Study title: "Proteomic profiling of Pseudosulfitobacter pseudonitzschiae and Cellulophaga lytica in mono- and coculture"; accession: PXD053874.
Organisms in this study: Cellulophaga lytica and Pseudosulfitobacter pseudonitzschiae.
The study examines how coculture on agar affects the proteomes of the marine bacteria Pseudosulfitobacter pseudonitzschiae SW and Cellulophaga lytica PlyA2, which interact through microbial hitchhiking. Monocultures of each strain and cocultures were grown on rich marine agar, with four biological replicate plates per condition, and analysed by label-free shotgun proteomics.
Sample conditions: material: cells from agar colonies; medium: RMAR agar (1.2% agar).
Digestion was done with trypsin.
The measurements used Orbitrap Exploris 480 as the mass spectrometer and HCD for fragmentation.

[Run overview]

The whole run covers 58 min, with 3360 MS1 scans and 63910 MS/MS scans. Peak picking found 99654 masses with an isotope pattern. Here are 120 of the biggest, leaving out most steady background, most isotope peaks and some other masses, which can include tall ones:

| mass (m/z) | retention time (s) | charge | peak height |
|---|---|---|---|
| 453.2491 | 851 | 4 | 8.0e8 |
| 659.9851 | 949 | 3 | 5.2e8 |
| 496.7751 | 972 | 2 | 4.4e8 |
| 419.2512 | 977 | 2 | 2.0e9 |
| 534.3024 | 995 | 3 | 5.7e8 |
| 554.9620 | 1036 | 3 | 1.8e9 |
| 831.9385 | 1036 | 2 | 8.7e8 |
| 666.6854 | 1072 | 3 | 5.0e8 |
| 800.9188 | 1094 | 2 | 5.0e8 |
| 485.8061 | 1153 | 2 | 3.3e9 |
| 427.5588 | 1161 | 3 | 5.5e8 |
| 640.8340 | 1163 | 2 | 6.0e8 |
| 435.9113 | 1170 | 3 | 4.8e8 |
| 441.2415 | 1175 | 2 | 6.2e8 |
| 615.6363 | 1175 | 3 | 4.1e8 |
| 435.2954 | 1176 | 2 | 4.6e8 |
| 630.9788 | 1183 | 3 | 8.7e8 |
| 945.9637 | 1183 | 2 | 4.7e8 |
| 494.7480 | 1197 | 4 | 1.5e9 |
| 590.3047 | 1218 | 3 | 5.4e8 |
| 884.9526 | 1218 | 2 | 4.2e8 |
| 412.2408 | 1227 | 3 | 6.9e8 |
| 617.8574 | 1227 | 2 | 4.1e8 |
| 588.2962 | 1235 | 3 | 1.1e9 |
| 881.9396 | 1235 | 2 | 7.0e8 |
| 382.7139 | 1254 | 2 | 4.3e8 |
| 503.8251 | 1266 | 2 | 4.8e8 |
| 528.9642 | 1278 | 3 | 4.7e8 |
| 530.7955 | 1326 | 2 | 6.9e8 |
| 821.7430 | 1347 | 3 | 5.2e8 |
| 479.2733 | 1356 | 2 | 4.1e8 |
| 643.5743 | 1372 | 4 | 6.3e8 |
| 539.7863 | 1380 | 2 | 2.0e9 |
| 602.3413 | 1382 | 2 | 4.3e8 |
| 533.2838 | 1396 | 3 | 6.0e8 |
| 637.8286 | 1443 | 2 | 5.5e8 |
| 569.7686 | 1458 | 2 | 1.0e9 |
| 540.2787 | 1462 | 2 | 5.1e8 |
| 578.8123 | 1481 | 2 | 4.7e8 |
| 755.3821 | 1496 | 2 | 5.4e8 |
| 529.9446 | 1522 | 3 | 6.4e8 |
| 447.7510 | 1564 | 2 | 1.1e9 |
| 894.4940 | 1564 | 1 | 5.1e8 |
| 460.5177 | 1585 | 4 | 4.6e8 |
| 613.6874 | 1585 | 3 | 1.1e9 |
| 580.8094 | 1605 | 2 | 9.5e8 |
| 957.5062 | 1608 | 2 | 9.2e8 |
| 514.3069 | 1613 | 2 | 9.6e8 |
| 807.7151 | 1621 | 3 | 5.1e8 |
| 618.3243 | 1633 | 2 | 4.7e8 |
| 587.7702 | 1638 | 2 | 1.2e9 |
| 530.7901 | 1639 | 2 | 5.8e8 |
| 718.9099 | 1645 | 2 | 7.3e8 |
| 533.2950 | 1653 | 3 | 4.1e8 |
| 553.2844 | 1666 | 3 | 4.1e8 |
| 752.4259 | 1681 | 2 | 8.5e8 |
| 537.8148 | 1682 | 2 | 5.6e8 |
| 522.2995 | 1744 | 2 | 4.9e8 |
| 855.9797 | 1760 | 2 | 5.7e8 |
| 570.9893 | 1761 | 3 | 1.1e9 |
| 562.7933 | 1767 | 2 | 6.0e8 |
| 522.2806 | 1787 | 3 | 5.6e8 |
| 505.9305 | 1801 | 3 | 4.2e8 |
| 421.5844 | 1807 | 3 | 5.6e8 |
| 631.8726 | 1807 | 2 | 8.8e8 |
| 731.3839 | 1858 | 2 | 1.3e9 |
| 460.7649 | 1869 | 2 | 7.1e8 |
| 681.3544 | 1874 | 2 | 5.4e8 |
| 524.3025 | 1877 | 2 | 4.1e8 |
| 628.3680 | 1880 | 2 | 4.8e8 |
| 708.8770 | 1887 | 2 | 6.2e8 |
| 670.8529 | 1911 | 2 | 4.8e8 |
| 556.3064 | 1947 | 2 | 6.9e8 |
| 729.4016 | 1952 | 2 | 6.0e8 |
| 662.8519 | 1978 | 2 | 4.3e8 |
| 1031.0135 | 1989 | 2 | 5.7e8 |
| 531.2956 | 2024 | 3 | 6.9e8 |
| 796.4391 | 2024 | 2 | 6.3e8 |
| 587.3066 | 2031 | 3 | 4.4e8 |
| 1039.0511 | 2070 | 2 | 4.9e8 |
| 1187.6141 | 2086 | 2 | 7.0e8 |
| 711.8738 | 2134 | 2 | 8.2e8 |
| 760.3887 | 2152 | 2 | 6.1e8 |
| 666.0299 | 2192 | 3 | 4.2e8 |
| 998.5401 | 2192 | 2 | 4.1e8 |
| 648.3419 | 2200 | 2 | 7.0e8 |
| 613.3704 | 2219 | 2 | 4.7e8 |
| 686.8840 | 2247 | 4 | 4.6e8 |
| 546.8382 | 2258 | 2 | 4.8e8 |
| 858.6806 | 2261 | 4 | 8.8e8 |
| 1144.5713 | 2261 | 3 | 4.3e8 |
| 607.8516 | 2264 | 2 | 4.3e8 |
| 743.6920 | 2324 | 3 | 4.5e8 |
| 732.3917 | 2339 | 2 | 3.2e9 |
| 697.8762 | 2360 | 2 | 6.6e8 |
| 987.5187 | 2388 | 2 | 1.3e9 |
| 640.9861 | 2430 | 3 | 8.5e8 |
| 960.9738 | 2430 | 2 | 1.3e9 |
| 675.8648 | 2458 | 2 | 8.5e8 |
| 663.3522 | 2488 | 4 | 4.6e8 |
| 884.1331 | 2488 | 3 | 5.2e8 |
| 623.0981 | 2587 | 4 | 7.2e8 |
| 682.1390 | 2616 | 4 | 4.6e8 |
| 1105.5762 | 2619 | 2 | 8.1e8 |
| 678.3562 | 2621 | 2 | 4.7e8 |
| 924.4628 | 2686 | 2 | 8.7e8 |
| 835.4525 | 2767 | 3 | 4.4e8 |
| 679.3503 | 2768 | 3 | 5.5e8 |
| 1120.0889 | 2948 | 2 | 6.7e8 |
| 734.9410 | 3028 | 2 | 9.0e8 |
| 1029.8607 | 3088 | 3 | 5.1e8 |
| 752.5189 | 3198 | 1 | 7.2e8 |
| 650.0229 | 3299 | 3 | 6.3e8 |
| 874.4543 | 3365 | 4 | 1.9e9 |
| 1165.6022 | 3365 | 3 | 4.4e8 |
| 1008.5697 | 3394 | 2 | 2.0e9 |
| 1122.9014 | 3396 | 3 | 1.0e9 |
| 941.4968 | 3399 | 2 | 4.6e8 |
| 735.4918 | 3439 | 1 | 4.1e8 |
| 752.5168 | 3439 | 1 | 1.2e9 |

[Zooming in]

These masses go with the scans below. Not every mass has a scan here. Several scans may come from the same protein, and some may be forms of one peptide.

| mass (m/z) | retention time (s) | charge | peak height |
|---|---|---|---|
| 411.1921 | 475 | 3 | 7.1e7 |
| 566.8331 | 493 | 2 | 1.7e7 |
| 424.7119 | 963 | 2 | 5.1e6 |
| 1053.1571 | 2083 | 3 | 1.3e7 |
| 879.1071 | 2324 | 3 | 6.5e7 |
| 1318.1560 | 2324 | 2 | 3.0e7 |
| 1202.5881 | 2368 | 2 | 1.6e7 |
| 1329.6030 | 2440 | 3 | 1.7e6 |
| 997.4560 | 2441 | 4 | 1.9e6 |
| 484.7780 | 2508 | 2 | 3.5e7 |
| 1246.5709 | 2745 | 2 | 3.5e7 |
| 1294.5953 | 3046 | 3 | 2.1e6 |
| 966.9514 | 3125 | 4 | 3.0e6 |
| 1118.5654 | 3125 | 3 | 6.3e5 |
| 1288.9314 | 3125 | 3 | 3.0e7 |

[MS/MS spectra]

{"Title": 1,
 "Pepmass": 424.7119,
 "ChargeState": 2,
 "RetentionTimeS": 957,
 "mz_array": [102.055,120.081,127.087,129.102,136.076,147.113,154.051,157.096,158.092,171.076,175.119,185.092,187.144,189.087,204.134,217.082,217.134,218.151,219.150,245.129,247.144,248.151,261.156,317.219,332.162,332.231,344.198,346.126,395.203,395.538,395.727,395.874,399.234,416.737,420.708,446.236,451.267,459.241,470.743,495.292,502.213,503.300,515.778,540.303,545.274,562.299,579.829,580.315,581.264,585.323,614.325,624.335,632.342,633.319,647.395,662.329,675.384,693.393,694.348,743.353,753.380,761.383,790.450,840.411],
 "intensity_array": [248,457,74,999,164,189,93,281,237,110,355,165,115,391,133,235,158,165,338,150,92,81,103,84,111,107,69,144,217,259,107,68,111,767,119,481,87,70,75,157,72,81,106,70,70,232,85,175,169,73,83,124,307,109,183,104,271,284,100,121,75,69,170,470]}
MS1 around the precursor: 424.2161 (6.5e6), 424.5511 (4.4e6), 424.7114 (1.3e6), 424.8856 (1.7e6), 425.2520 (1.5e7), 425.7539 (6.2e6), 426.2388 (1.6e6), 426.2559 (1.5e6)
Candidate sequences: {"SEEWVAK": "90%"}
Source protein: Tetratricopeptide TPR_2 repeat-containing protein (Celly_0260, F0RH57)
Labelled peaks:
102.055	Imm-E
129.102	y1-H2O+
147.113	y1+
189.087	a2+
217.082	b2+
218.151	y2+
317.219	y3+
346.126	b3+
503.300	y4+
614.325	y5-H2O+
632.342	y5+
761.383	y6+
Another precursor seems to contribute: SPFVSEEYKGK/3 at m/z 424.22, with b2+ 185.092, y2+ 204.134, b3+ 332.162, y3+ 332.231, y4+ 495.292, y5+ 624.335, y6+ 753.380, y7+ 840.411

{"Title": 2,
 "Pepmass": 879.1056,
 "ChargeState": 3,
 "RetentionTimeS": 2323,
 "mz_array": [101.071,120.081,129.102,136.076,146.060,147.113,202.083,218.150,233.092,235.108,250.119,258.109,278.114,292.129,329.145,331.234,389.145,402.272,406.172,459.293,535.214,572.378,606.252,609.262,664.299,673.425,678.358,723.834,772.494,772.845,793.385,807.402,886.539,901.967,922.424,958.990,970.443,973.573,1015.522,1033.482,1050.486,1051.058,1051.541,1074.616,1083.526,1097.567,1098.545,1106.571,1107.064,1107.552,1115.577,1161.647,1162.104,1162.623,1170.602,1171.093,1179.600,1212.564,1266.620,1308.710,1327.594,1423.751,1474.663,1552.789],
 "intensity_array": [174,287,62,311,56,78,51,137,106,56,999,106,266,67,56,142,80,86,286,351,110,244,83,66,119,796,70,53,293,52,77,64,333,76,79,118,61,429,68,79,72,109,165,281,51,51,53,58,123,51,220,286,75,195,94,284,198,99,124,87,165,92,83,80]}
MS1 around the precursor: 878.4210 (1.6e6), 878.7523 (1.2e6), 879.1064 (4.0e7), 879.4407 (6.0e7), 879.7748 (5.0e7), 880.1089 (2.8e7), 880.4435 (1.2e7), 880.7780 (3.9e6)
Candidate sequences: {"NYQEAINHLEDFSTSNVTLGALAK": "99%"}
Source protein: Tetratricopeptide TPR_2 repeat-containing protein (Celly_0260, F0RH57)
Labelled peaks:
101.071	Imm-Q
120.081	Imm-F
129.102	y1-H2O+
136.076	Imm-Y
147.113	y1+
202.083	internal-SN
218.150	y2+
235.108	internal-FS
250.119	a2+
258.109	internal-QE
278.114	b2+
292.129	internal-YQ
329.145	internal-QEA
331.234	y3+
389.145	b3-NH3+
402.272	y4+
406.172	b3+
459.293	y5+
535.214	b4+
572.378	y6+
606.252	b5+
664.299	b11++
673.425	y7+
772.494	y8+
772.845	b13-NH3++
886.539	y9+
901.967	y17++
958.990	y18++
970.443	b8+
973.573	y10+
1051.058	y20++
1074.616	y11+
1083.526	b9+
1106.571	y21-H2O++
1107.064	y21-NH3++
1115.577	y21++
1161.647	y12+
1170.602	y22-H2O++
1171.093	y22-NH3++
1179.600	y22++
1212.564	b10+
1308.710	y13+
1327.594	b11+
1423.751	y14+
1474.663	b12+
1552.789	y15+

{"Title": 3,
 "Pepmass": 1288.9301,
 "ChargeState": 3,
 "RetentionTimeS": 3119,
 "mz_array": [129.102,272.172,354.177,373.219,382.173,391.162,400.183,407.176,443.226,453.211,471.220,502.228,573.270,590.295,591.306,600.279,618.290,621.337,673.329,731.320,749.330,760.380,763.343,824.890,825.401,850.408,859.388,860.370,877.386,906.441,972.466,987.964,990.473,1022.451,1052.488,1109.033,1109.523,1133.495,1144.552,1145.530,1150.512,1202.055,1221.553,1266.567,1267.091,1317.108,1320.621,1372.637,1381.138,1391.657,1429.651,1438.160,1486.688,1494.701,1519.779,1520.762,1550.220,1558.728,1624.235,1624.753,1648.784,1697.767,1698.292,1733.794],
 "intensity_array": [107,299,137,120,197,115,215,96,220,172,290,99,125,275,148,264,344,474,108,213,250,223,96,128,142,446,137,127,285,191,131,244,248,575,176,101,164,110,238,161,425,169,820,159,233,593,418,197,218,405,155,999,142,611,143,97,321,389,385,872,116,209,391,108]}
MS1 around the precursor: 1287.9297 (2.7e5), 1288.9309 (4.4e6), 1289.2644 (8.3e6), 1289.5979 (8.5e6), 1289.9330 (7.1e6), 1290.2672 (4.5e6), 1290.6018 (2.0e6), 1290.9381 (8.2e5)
Candidate sequences: {"GGIGDAFMQLNQTEDALEYYEKAVAQGDNDFTTPR": "99%"}
Source protein: Tetratricopeptide TPR_2 repeat-containing protein (Celly_0260, F0RH57)
Labelled peaks:
272.172	y2+
373.219	y3+
382.173	b5-H2O+
391.162	internal-GDAF
400.183	b5+
407.176	internal-FMQ
443.226	a6+
453.211	b6-H2O+
471.220	b6+
590.295	a7+
600.279	b7-H2O+
618.290	b7+
621.337	y5+
731.320	b8-H2O+
749.330	b8+
760.380	y14++
850.408	y7+
859.388	b9-H2O+
860.370	b9-NH3+
877.386	b9+
906.441	y16++
972.466	b10-H2O+
987.964	y17++
990.473	b10+
1022.451	y9+
1052.488	y18++
1109.033	y19++
1133.495	y10-NH3+
1144.552	y20++
1150.512	y10+
1202.055	y21++
1221.553	y11+
1266.567	y22++
1317.108	y23++
1320.621	y12+
1372.637	y24-NH3++
1381.138	y24++
1391.657	y13+
1429.651	y25-NH3++
1438.160	y25++
1494.701	y26++
1550.220	y27-NH3++
1558.728	y27++
1624.235	y28++
1648.784	y15+
1697.767	y29++

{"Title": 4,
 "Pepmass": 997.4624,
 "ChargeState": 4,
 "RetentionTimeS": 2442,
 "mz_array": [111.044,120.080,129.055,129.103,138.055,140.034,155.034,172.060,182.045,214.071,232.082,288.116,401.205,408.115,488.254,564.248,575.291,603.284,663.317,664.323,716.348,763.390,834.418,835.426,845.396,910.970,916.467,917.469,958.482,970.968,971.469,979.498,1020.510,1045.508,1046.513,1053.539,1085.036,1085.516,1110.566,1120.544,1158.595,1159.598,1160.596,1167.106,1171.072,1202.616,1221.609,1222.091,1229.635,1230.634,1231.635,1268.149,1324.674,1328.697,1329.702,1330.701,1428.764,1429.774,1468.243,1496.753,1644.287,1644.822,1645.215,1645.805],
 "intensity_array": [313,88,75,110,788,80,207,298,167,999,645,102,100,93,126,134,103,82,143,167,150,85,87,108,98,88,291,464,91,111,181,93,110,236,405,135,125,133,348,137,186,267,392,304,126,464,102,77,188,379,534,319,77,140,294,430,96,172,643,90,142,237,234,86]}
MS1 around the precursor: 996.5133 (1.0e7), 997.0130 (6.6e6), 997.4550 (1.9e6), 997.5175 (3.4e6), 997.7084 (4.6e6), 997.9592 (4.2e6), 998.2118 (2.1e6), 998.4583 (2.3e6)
Candidate sequences: {"TKEEEVEIQEQDSTTAEVFNTLDESASKSEEWVAK": "90%"}
Source protein: Tetratricopeptide TPR_2 repeat-containing protein (Celly_0260, F0RH57)
Labelled peaks:
120.080	Imm-F
129.103	y1-H2O+
663.317	b11-H2O++
716.348	b6+
845.396	b7+
958.482	b8+
970.968	y17++
971.469	y17++ M+1
1020.510	y18++
1046.513	y9-NH3+
1085.036	y19++
1120.544	y20++
1171.072	y21++
1221.609	y11+

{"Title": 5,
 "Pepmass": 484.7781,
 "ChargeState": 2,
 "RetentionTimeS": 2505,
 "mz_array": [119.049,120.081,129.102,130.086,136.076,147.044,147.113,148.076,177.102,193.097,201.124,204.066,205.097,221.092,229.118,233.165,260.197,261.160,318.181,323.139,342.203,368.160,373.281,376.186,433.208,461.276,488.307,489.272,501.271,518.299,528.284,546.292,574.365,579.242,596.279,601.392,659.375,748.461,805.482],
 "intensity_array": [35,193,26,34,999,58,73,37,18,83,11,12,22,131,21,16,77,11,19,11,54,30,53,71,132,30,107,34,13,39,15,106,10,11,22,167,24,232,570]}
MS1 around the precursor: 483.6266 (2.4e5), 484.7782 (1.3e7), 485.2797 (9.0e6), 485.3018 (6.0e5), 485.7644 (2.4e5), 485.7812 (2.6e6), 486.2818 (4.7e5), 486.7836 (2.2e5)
Candidate sequences: {"YGFLDIIK": "99%"}
Source protein: Tetratricopeptide TPR_2 repeat-containing protein (Celly_0260, F0RH57)
Labelled peaks:
120.081	Imm-F
129.102	y1-H2O+
130.086	y1-NH3+
136.076	Imm-Y
147.113	y1+
177.102	internal-GF-CO
193.097	a2+
201.124	internal-LD-CO
205.097	internal-GF
221.092	b2+
229.118	internal-LD
233.165	internal-FL-CO
260.197	y2+
261.160	internal-FL
318.181	internal-GFL
342.203	internal-LDI
368.160	b3+
373.281	y3+
376.186	internal-FLD
433.208	internal-GFLD
488.307	y4+
489.272	internal-FLDI
601.392	y5+
748.461	y6+
805.482	y7+

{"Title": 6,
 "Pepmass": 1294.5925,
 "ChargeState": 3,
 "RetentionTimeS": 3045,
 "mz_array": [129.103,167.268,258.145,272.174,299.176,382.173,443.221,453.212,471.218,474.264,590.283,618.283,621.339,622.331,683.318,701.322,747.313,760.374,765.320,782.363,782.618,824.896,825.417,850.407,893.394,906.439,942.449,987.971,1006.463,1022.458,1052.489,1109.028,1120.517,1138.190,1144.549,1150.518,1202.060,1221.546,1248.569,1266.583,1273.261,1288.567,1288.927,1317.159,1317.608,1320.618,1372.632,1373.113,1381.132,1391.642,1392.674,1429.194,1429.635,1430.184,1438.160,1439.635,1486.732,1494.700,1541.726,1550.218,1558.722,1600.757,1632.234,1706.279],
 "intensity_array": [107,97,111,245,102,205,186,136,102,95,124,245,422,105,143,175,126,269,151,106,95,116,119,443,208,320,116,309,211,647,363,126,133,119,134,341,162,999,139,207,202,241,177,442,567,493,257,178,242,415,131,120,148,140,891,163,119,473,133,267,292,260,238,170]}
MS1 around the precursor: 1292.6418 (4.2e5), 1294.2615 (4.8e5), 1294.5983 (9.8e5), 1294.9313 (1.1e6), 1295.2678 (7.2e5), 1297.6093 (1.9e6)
Candidate sequences: {"GGIGDAFM(+15.99)QLNQTEDALEYYEKAVAQGDNDFTTPR picked at isotope +1": "99%"}
Source protein: Tetratricopeptide TPR_2 repeat-containing protein (Celly_0260, F0RH57)
Labelled peaks:
258.145	internal-EK
272.174	y2+
382.173	b5-H2O+
453.212	b6-H2O+
471.218	b6+
474.264	y4+
618.283	b7+
621.339	y5+
701.322	b8-CH4SO+
747.313	b8-H2O+
760.374	y14++
765.320	b8+
824.896	y15++
850.407	y7+
893.394	b9+
906.439	y16++
987.971	y17++
1006.463	b10+
1022.458	y9+
1052.489	y18++
1109.028	y19++
1120.517	b11+
1144.549	y20++
1150.518	y10+
1202.060	y21++
1221.546	y11+
1248.569	b12+
1266.583	y22++
1288.567	p-NH3+++
1320.618	y12+
1372.632	y24-NH3++
1381.132	y24++
1391.642	y13+
1429.635	y25-NH3++
1430.184	b26++
1438.160	y25++
1494.700	y26++
1550.218	y27-NH3++
1558.722	y27++
1632.234	y28++

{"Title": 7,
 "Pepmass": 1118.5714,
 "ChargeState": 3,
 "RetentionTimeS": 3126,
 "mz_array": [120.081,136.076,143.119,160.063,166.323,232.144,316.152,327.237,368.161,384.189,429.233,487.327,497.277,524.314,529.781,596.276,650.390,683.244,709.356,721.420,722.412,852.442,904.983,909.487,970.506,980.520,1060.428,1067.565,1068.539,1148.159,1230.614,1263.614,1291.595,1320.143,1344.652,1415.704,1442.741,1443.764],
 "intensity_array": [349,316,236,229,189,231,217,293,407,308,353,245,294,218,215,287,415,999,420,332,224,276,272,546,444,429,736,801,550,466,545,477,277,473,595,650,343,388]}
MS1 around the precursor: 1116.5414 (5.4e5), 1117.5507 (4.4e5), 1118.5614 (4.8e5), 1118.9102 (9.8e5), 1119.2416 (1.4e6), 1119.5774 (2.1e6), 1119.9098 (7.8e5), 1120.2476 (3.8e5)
Candidate sequences: {"YGFLDIIKNYGGTPTANLANYSAGMAYLNLK": "90%"}
Source protein: Tetratricopeptide TPR_2 repeat-containing protein (Celly_0260, F0RH57)
Labelled peaks:
120.081	Imm-F
136.076	Imm-Y
368.161	b3+
384.189	internal-PTAN
487.327	y4+
596.276	b5+
650.390	y5+
709.356	b6+
721.420	y6+
909.487	y8+
980.520	y9+
1067.565	y10+
1230.614	y11+
1344.652	y12+
1415.704	y13+
1442.741	b13+

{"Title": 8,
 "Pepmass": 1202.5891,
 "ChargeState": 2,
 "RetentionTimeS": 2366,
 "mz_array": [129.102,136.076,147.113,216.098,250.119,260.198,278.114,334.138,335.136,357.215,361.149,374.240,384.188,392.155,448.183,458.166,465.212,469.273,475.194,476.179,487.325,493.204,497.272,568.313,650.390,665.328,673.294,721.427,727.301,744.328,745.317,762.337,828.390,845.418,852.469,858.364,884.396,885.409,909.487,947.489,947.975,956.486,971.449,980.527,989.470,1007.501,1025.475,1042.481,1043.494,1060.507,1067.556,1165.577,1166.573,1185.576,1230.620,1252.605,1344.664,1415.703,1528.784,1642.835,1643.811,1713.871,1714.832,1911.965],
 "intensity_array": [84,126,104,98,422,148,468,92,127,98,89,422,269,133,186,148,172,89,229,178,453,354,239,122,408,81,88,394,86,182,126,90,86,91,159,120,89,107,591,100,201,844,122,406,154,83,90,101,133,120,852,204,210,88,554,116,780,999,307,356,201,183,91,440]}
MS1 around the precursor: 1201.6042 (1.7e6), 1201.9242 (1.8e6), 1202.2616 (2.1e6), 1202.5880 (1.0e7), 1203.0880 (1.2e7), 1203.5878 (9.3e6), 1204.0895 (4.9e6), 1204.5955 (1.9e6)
Against scan 7, the neutral mass is about 949.53 Da lighter. Recurring here: scan 7's y5+, y6+, y8+, y9+, y10+, y11+, y12+ and y13+. Shifted by that mass: scan 7's b13+ to 493.204 (b5+ here).
Candidate sequences: {"NYGGTPTANLANYSAGMAYLNLK": "99%"}
Source protein: Tetratricopeptide TPR_2 repeat-containing protein (Celly_0260, F0RH57)
Labelled peaks:
129.102	y1-H2O+
136.076	Imm-Y
147.113	y1+
216.098	internal-GGT
250.119	a2+
260.198	y2+
278.114	b2+
335.136	b3+
357.215	y3-NH3+
374.240	y3+
384.188	internal-PTAN
392.155	b4+
465.212	a5+
475.194	b5-H2O+
476.179	b5-NH3+
487.325	y4+
493.204	b5+
497.272	internal-PTANL
568.313	internal-PTANLA
650.390	y5+
673.294	b7-H2O+
721.427	y6+
744.328	b8-H2O+
745.317	b8-NH3+
762.337	b8+
852.469	y7+
909.487	y8+
947.489	y18-H2O++
947.975	y18-NH3++
956.486	y18++
980.527	y9+
989.470	b10+
1060.507	b11+
1067.556	y10+
1230.620	y11+
1344.664	y12+
1415.703	y13+
1528.784	y14+
1642.835	y15+
1713.871	y16+
1911.965	y18+

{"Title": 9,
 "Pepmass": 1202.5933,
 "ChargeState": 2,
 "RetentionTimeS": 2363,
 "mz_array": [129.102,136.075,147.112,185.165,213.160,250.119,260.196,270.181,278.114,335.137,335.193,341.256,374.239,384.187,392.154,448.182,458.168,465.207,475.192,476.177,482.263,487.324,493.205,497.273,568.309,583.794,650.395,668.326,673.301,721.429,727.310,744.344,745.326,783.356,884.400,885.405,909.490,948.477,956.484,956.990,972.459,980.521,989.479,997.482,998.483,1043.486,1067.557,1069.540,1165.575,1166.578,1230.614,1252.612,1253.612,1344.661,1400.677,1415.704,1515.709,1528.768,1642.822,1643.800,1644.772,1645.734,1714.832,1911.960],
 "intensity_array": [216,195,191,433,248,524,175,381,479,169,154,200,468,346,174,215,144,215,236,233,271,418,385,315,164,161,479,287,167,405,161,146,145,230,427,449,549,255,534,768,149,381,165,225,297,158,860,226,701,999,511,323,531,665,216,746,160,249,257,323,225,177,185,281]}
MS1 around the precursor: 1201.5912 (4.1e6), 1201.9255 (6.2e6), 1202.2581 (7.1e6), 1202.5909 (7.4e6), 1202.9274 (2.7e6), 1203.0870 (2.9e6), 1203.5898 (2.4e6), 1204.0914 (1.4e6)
The same precursor as scan 8 and at about the same time. Shared peaks include scan 8's y10+, y11+, y12+, y13+, y14+, y15+, y18+ and y18++.
Candidate sequences: {"NYGGTPTANLANYSAGMAYLNLK": "90%"}
Source protein: Tetratricopeptide TPR_2 repeat-containing protein (Celly_0260, F0RH57)
Labelled peaks:
129.102	y1-H2O+
136.075	Imm-Y
147.112	y1+
250.119	a2+
260.196	y2+
278.114	b2+
335.137	b3+
374.239	y3+
384.187	internal-PTAN
392.154	b4+
465.207	a5+
475.192	b5-H2O+
476.177	b5-NH3+
487.324	y4+
493.205	b5+
497.273	internal-PTANL
568.309	internal-PTANLA
650.395	y5+
673.301	b7-H2O+
721.429	y6+
909.490	y8+
956.484	y18++
956.990	y18++ M+1
980.521	y9+
989.479	b10+
998.483	y19-NH3++
1043.486	b11-NH3+
1067.557	y10+
1230.614	y11+
1344.661	y12+
1415.704	y13+
1528.768	y14+
1642.822	y15+
1911.960	y18+

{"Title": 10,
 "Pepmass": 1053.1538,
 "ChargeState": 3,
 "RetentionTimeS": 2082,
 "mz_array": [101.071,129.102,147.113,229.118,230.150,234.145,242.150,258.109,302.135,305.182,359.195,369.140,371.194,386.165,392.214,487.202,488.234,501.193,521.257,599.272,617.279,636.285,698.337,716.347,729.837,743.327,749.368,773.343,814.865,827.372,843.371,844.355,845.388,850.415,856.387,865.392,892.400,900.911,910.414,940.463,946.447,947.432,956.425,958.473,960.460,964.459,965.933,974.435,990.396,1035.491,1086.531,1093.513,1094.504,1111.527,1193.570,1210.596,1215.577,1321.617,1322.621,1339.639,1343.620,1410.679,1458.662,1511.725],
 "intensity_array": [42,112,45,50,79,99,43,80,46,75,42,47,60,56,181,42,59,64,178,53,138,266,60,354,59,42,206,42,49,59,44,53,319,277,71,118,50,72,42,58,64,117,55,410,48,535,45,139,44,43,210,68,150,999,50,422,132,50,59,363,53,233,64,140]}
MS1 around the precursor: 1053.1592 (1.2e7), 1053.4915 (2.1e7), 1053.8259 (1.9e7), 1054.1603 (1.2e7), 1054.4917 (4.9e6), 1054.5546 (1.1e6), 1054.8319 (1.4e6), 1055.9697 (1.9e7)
Against scan 4, this peptide measures about 829.38 Da lighter. Recurring here: scan 4's b6+, b7+ and b8+.
Candidate sequences: {"TKEEEVEIQEQDSTTAEVFNTLDESASK": "90%"}
Source protein: Tetratricopeptide TPR_2 repeat-containing protein (Celly_0260, F0RH57)
Labelled peaks:
101.071	Imm-Q
129.102	y1-H2O+
147.113	y1+
229.118	internal-EV
230.150	b2+
234.145	y2+
242.150	internal-IQ
258.109	internal-QE
302.135	internal-TAE
305.182	y3+
359.195	b3+
371.194	internal-EIQ
386.165	internal-QEQ
392.214	y4+
487.202	internal-EEEV
488.234	b4+
501.193	internal-QEQD
521.257	y5+
599.272	b5-H2O+
617.279	b5+
636.285	y6+
698.337	b6-H2O+
716.347	b6+
729.837	b12++
749.368	y7+
773.343	b13++
814.865	b14-H2O++
827.372	b7-H2O+
845.388	b7+
850.415	y8+
865.392	b15-H2O++
900.911	b16-H2O++
940.463	b8-H2O+
946.447	y9-H2O+
947.432	y9-NH3+
958.473	b8+
964.459	y9+
965.933	b17-NH3++
974.435	b17++
1086.531	b9+
1093.513	y10-H2O+
1094.504	y10-NH3+
1111.527	y10+
1193.570	y11-NH3+
1210.596	y11+
1215.577	b10+
1321.617	y12-H2O+
1322.621	y12-NH3+
1339.639	y12+
1410.679	y13+
1458.662	b12+
1511.725	y14+

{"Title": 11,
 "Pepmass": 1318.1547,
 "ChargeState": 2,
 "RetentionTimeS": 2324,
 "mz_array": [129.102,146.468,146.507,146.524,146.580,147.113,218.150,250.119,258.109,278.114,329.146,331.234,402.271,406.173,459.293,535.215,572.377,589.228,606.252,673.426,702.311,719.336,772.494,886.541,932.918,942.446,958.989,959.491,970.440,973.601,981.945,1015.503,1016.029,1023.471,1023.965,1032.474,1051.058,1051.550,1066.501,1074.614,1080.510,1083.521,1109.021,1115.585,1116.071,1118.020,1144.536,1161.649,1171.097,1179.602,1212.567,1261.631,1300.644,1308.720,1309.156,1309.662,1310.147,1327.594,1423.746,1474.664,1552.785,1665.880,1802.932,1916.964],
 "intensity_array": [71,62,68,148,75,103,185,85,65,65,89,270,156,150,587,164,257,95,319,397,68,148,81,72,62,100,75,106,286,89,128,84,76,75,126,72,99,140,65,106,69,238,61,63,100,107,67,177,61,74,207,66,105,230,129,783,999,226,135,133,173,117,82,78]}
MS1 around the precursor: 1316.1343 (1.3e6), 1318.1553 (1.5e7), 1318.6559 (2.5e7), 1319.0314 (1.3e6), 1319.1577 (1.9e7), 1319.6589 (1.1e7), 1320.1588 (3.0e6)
The same neutral mass as scan 2, in a different charge state and at about the same time. The peaks in common include scan 2's y11+, y12+, y13+, y14+, y15+, y18++, y20++ and y22++.
Candidate sequences: {"NYQEAINHLEDFSTSNVTLGALAK": "99%"}
Source protein: Tetratricopeptide TPR_2 repeat-containing protein (Celly_0260, F0RH57)
Labelled peaks:
129.102	y1-H2O+
147.113	y1+
218.150	y2+
250.119	a2+
258.109	internal-QE
278.114	b2+
329.146	internal-QEA
331.234	y3+
402.271	y4+
406.173	b3+
459.293	y5+
535.215	b4+
572.377	y6+
589.228	b5-NH3+
606.252	b5+
673.426	y7+
702.311	b6-NH3+
719.336	b6+
772.494	y8+
886.541	y9+
942.446	a8+
958.989	y18++
959.491	y18++ M+1
970.440	b8+
981.945	b17++
1023.471	b18-H2O++
1023.965	b18-NH3++
1032.474	b18++
1051.058	y20++
1066.501	b9-NH3+
1074.614	y11+
1083.521	b9+
1144.536	b21-NH3++
1161.649	y12+
1171.097	y22-NH3++
1179.602	y22++
1212.567	b10+
1308.720	y13+
1309.156	p-H2O++
1327.594	b11+
1423.746	y14+
1474.664	b12+
1552.785	y15+
1665.880	y16+
1802.932	y17+
1916.964	y18+

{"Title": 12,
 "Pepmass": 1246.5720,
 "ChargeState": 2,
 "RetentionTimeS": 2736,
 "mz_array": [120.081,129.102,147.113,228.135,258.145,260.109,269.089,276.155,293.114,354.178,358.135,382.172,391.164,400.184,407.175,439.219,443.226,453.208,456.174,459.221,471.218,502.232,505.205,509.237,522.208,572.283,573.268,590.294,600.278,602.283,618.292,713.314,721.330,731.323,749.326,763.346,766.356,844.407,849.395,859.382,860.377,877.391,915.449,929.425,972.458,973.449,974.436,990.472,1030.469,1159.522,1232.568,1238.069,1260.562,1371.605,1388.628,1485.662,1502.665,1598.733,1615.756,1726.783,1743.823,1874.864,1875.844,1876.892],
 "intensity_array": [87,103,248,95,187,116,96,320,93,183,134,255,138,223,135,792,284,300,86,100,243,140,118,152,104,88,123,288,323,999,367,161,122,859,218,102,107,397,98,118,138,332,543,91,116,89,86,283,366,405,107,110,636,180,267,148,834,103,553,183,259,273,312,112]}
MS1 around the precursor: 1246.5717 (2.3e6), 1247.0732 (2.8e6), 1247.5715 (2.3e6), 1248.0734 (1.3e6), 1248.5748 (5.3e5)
Relative to scan 3, this peptide measures about 1372.64 Da lighter. Shared peaks include that scan's b5+, b6+, b7+, b8+, b9+ and b10+.
Candidate sequences: {"GGIGDAFMQLNQTEDALEYYEK": "99%"}
Source protein: Tetratricopeptide TPR_2 repeat-containing protein (Celly_0260, F0RH57)
Labelled peaks:
120.081	Imm-F
129.102	y1-H2O+
147.113	y1+
228.135	b3+
258.145	y2-H2O+
260.109	internal-MQ
276.155	y2+
293.114	internal-EY
382.172	b5-H2O+
391.164	internal-GDAF
400.184	b5+
407.175	internal-FMQ
439.219	y3+
443.226	a6+
453.208	b6-H2O+
456.174	internal-EYY
471.218	b6+
590.294	a7+
600.278	b7-H2O+
602.283	y4+
618.292	b7+
713.314	y5-H2O+
721.330	a8+
731.323	y5+
749.326	b8+
844.407	y6+
849.395	a9+
859.382	b9-H2O+
860.377	b9-NH3+
877.391	b9+
915.449	y7+
929.425	y15-NH3++
972.458	b10-H2O+
973.449	b10-NH3+
990.472	b10+
1030.469	y8+
1159.522	y9+
1232.568	b12+
1238.069	p-NH3++
1260.562	y10+
1371.605	y11-NH3+
1388.628	y11+
1485.662	y12-NH3+
1502.665	y12+
1598.733	y13-NH3+
1615.756	y13+
1726.783	y14-NH3+
1743.823	y14+
1874.864	y15+

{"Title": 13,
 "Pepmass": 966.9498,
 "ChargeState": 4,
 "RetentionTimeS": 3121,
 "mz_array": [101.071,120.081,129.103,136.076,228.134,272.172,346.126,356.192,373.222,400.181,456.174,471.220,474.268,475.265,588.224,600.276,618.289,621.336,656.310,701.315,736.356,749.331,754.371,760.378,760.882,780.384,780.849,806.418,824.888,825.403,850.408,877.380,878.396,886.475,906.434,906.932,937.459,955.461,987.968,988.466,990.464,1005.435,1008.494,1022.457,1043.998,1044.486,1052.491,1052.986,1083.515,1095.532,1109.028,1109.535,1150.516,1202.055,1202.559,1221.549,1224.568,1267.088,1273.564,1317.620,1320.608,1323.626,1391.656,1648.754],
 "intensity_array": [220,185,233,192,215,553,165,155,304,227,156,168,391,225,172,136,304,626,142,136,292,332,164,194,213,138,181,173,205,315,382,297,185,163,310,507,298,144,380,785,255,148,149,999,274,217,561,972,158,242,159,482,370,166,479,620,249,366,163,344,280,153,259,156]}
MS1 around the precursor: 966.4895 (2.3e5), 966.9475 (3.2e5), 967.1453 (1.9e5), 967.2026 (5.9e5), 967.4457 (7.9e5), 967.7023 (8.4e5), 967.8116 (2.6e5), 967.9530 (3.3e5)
The same neutral mass as scan 3, at another charge and at about the same time. Shared peaks include scan 3's y12+, y13+, y14++, y16++, y17++, y18++, y19++ and y21++.
Candidate sequences: {"GGIGDAFMQLNQTEDALEYYEKAVAQGDNDFTTPR": "99%"}
Source protein: Tetratricopeptide TPR_2 repeat-containing protein (Celly_0260, F0RH57)
Labelled peaks:
101.071	Imm-Q
120.081	Imm-F
136.076	Imm-Y
228.134	b3+
272.172	y2+
346.126	internal-TED
356.192	y3-NH3+
373.222	y3+
400.181	b5+
456.174	internal-EYY
471.220	b6+
474.268	y4+
600.276	b7-H2O+
618.289	b7+
621.336	y5+
736.356	y6+
749.331	b8+
760.378	y14++
760.882	y14++ M+1
850.408	y7+
877.380	b9+
878.396	y23+++
906.434	y16++
906.932	y16++ M+1
987.968	y17++
988.466	y17++ M+1
990.464	b10+
1005.435	y9-NH3+
1022.457	y9+
1052.491	y18++
1052.986	y18++ M+1
1109.028	y19++
1150.516	y10+
1202.055	y21++
1221.549	y11+
1320.608	y12+
1391.656	y13+
Another precursor seems to contribute: QIAEDKMVDLNAFTVESAMSMIAGTAR/3 at m/z 967.14, with y5+ 475.265, y8+ 806.418, y9+ 937.459, y10+ 1008.494, y11+ 1095.532, y12+ 1224.568

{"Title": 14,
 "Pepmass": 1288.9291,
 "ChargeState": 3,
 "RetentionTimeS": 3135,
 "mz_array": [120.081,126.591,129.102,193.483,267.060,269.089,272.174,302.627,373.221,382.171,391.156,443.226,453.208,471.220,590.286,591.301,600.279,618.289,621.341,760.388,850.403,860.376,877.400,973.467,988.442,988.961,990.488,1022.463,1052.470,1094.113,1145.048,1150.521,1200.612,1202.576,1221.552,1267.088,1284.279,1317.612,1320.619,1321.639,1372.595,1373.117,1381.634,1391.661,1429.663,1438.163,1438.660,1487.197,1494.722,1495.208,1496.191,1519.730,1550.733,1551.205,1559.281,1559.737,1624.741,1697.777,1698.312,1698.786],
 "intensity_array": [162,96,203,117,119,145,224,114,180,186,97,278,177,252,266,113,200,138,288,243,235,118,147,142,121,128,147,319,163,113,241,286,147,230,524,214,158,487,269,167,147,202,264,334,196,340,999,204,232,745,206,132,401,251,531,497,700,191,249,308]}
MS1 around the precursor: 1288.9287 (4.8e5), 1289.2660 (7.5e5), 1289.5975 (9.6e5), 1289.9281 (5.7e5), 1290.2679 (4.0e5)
Same precursor as scan 3 and at about the same time. Recurring here: that scan's y11+, y12+, y13+, y14++, y18++, y25++, y26++ and y29++.
Candidate sequences: {"GGIGDAFMQLNQTEDALEYYEKAVAQGDNDFTTPR": "90%"}
Source protein: Tetratricopeptide TPR_2 repeat-containing protein (Celly_0260, F0RH57)
Labelled peaks:
120.081	Imm-F
272.174	y2+
373.221	y3+
382.171	b5-H2O+
443.226	a6+
453.208	b6-H2O+
471.220	b6+
600.279	b7-H2O+
618.289	b7+
621.341	y5+
760.388	y14++
850.403	y7+
860.376	b9-NH3+
877.400	b9+
990.488	b10+
1022.463	y9+
1052.470	y18++
1150.521	y10+
1221.552	y11+
1320.619	y12+
1372.595	y24-NH3++
1391.661	y13+
1429.663	y25-NH3++
1438.163	y25++
1438.660	y25++ M+1
1494.722	y26++
1519.730	y14+
1697.777	y29++

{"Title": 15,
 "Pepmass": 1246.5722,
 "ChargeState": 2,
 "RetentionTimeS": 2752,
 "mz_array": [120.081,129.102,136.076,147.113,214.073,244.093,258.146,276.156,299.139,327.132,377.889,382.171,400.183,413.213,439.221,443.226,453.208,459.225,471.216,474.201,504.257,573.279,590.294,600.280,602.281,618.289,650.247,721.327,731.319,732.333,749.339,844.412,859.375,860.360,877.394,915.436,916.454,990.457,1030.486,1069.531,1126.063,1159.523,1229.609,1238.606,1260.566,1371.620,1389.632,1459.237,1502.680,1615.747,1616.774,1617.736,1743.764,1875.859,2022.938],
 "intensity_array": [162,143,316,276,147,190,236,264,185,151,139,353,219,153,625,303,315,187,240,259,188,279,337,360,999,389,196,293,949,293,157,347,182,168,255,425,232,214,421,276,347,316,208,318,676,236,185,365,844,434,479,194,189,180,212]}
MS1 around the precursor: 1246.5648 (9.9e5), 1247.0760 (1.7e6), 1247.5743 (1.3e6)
Same precursor as scan 12 and at about the same time. Recurring here: that scan's y5+, y6+, y7+, y8+, y9+, y10+, y12+ and y13+.
Candidate sequences: {"GGIGDAFMQLNQTEDALEYYEK": "99%"}
Source protein: Tetratricopeptide TPR_2 repeat-containing protein (Celly_0260, F0RH57)
Labelled peaks:
120.081	Imm-F
129.102	y1-H2O+
136.076	Imm-Y
147.113	y1+
244.093	internal-GDA
258.146	y2-H2O+
276.156	y2+
299.139	internal-YY-CO
327.132	internal-YY
382.171	b5-H2O+
400.183	b5+
439.221	y3+
443.226	a6+
453.208	b6-H2O+
471.216	b6+
590.294	a7+
600.280	b7-H2O+
602.281	y4+
618.289	b7+
731.319	y5+
749.339	b8+
844.412	y6+
859.375	b9-H2O+
860.360	b9-NH3+
877.394	b9+
915.436	y7+
990.457	b10+
1030.486	y8+
1159.523	y9+
1260.566	y10+
1371.620	y11-NH3+
1502.680	y12+
1615.747	y13+

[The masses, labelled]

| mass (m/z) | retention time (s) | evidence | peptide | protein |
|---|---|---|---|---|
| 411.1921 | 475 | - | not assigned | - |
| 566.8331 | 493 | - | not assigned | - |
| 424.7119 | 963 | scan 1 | SEEWVAK | Tetratricopeptide TPR_2 repeat-containing protein (F0RH57) |
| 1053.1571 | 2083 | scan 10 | TKEEEVEIQEQDSTTAEVFNTLDESASK | Tetratricopeptide TPR_2 repeat-containing protein (F0RH57) |
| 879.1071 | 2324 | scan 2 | NYQEAINHLEDFSTSNVTLGALAK | Tetratricopeptide TPR_2 repeat-containing protein (F0RH57) |
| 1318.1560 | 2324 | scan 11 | NYQEAINHLEDFSTSNVTLGALAK | Tetratricopeptide TPR_2 repeat-containing protein (F0RH57) |
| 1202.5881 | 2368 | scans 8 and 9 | NYGGTPTANLANYSAGMAYLNLK | Tetratricopeptide TPR_2 repeat-containing protein (F0RH57) |
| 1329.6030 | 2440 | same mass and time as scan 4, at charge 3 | TKEEEVEIQEQDSTTAEVFNTLDESASKSEEWVAK | Tetratricopeptide TPR_2 repeat-containing protein (F0RH57) |
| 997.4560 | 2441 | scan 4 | TKEEEVEIQEQDSTTAEVFNTLDESASKSEEWVAK | Tetratricopeptide TPR_2 repeat-containing protein (F0RH57) |
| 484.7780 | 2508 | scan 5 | YGFLDIIK | Tetratricopeptide TPR_2 repeat-containing protein (F0RH57) |
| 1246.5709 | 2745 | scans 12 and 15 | GGIGDAFMQLNQTEDALEYYEK | Tetratricopeptide TPR_2 repeat-containing protein (F0RH57) |
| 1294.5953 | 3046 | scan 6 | GGIGDAFM(+15.99)QLNQTEDALEYYEKAVAQGDNDFTTPR picked at isotope +1 | Tetratricopeptide TPR_2 repeat-containing protein (F0RH57) |
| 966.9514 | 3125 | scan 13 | GGIGDAFMQLNQTEDALEYYEKAVAQGDNDFTTPR | Tetratricopeptide TPR_2 repeat-containing protein (F0RH57) |
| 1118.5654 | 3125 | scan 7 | YGFLDIIKNYGGTPTANLANYSAGMAYLNLK | Tetratricopeptide TPR_2 repeat-containing protein (F0RH57) |
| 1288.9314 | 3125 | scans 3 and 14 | GGIGDAFMQLNQTEDALEYYEKAVAQGDNDFTTPR | Tetratricopeptide TPR_2 repeat-containing protein (F0RH57) |

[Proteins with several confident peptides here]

- Scans 1, 2, 3, 4, 5, 6, 7, 8, 9, 10, 11, 12, 13, 14 and 15: 9 peptides of Tetratricopeptide TPR_2 repeat-containing protein (Celly_0260, F0RH57). These scans cover residues 13-47 and 118-207 of its 253 residues.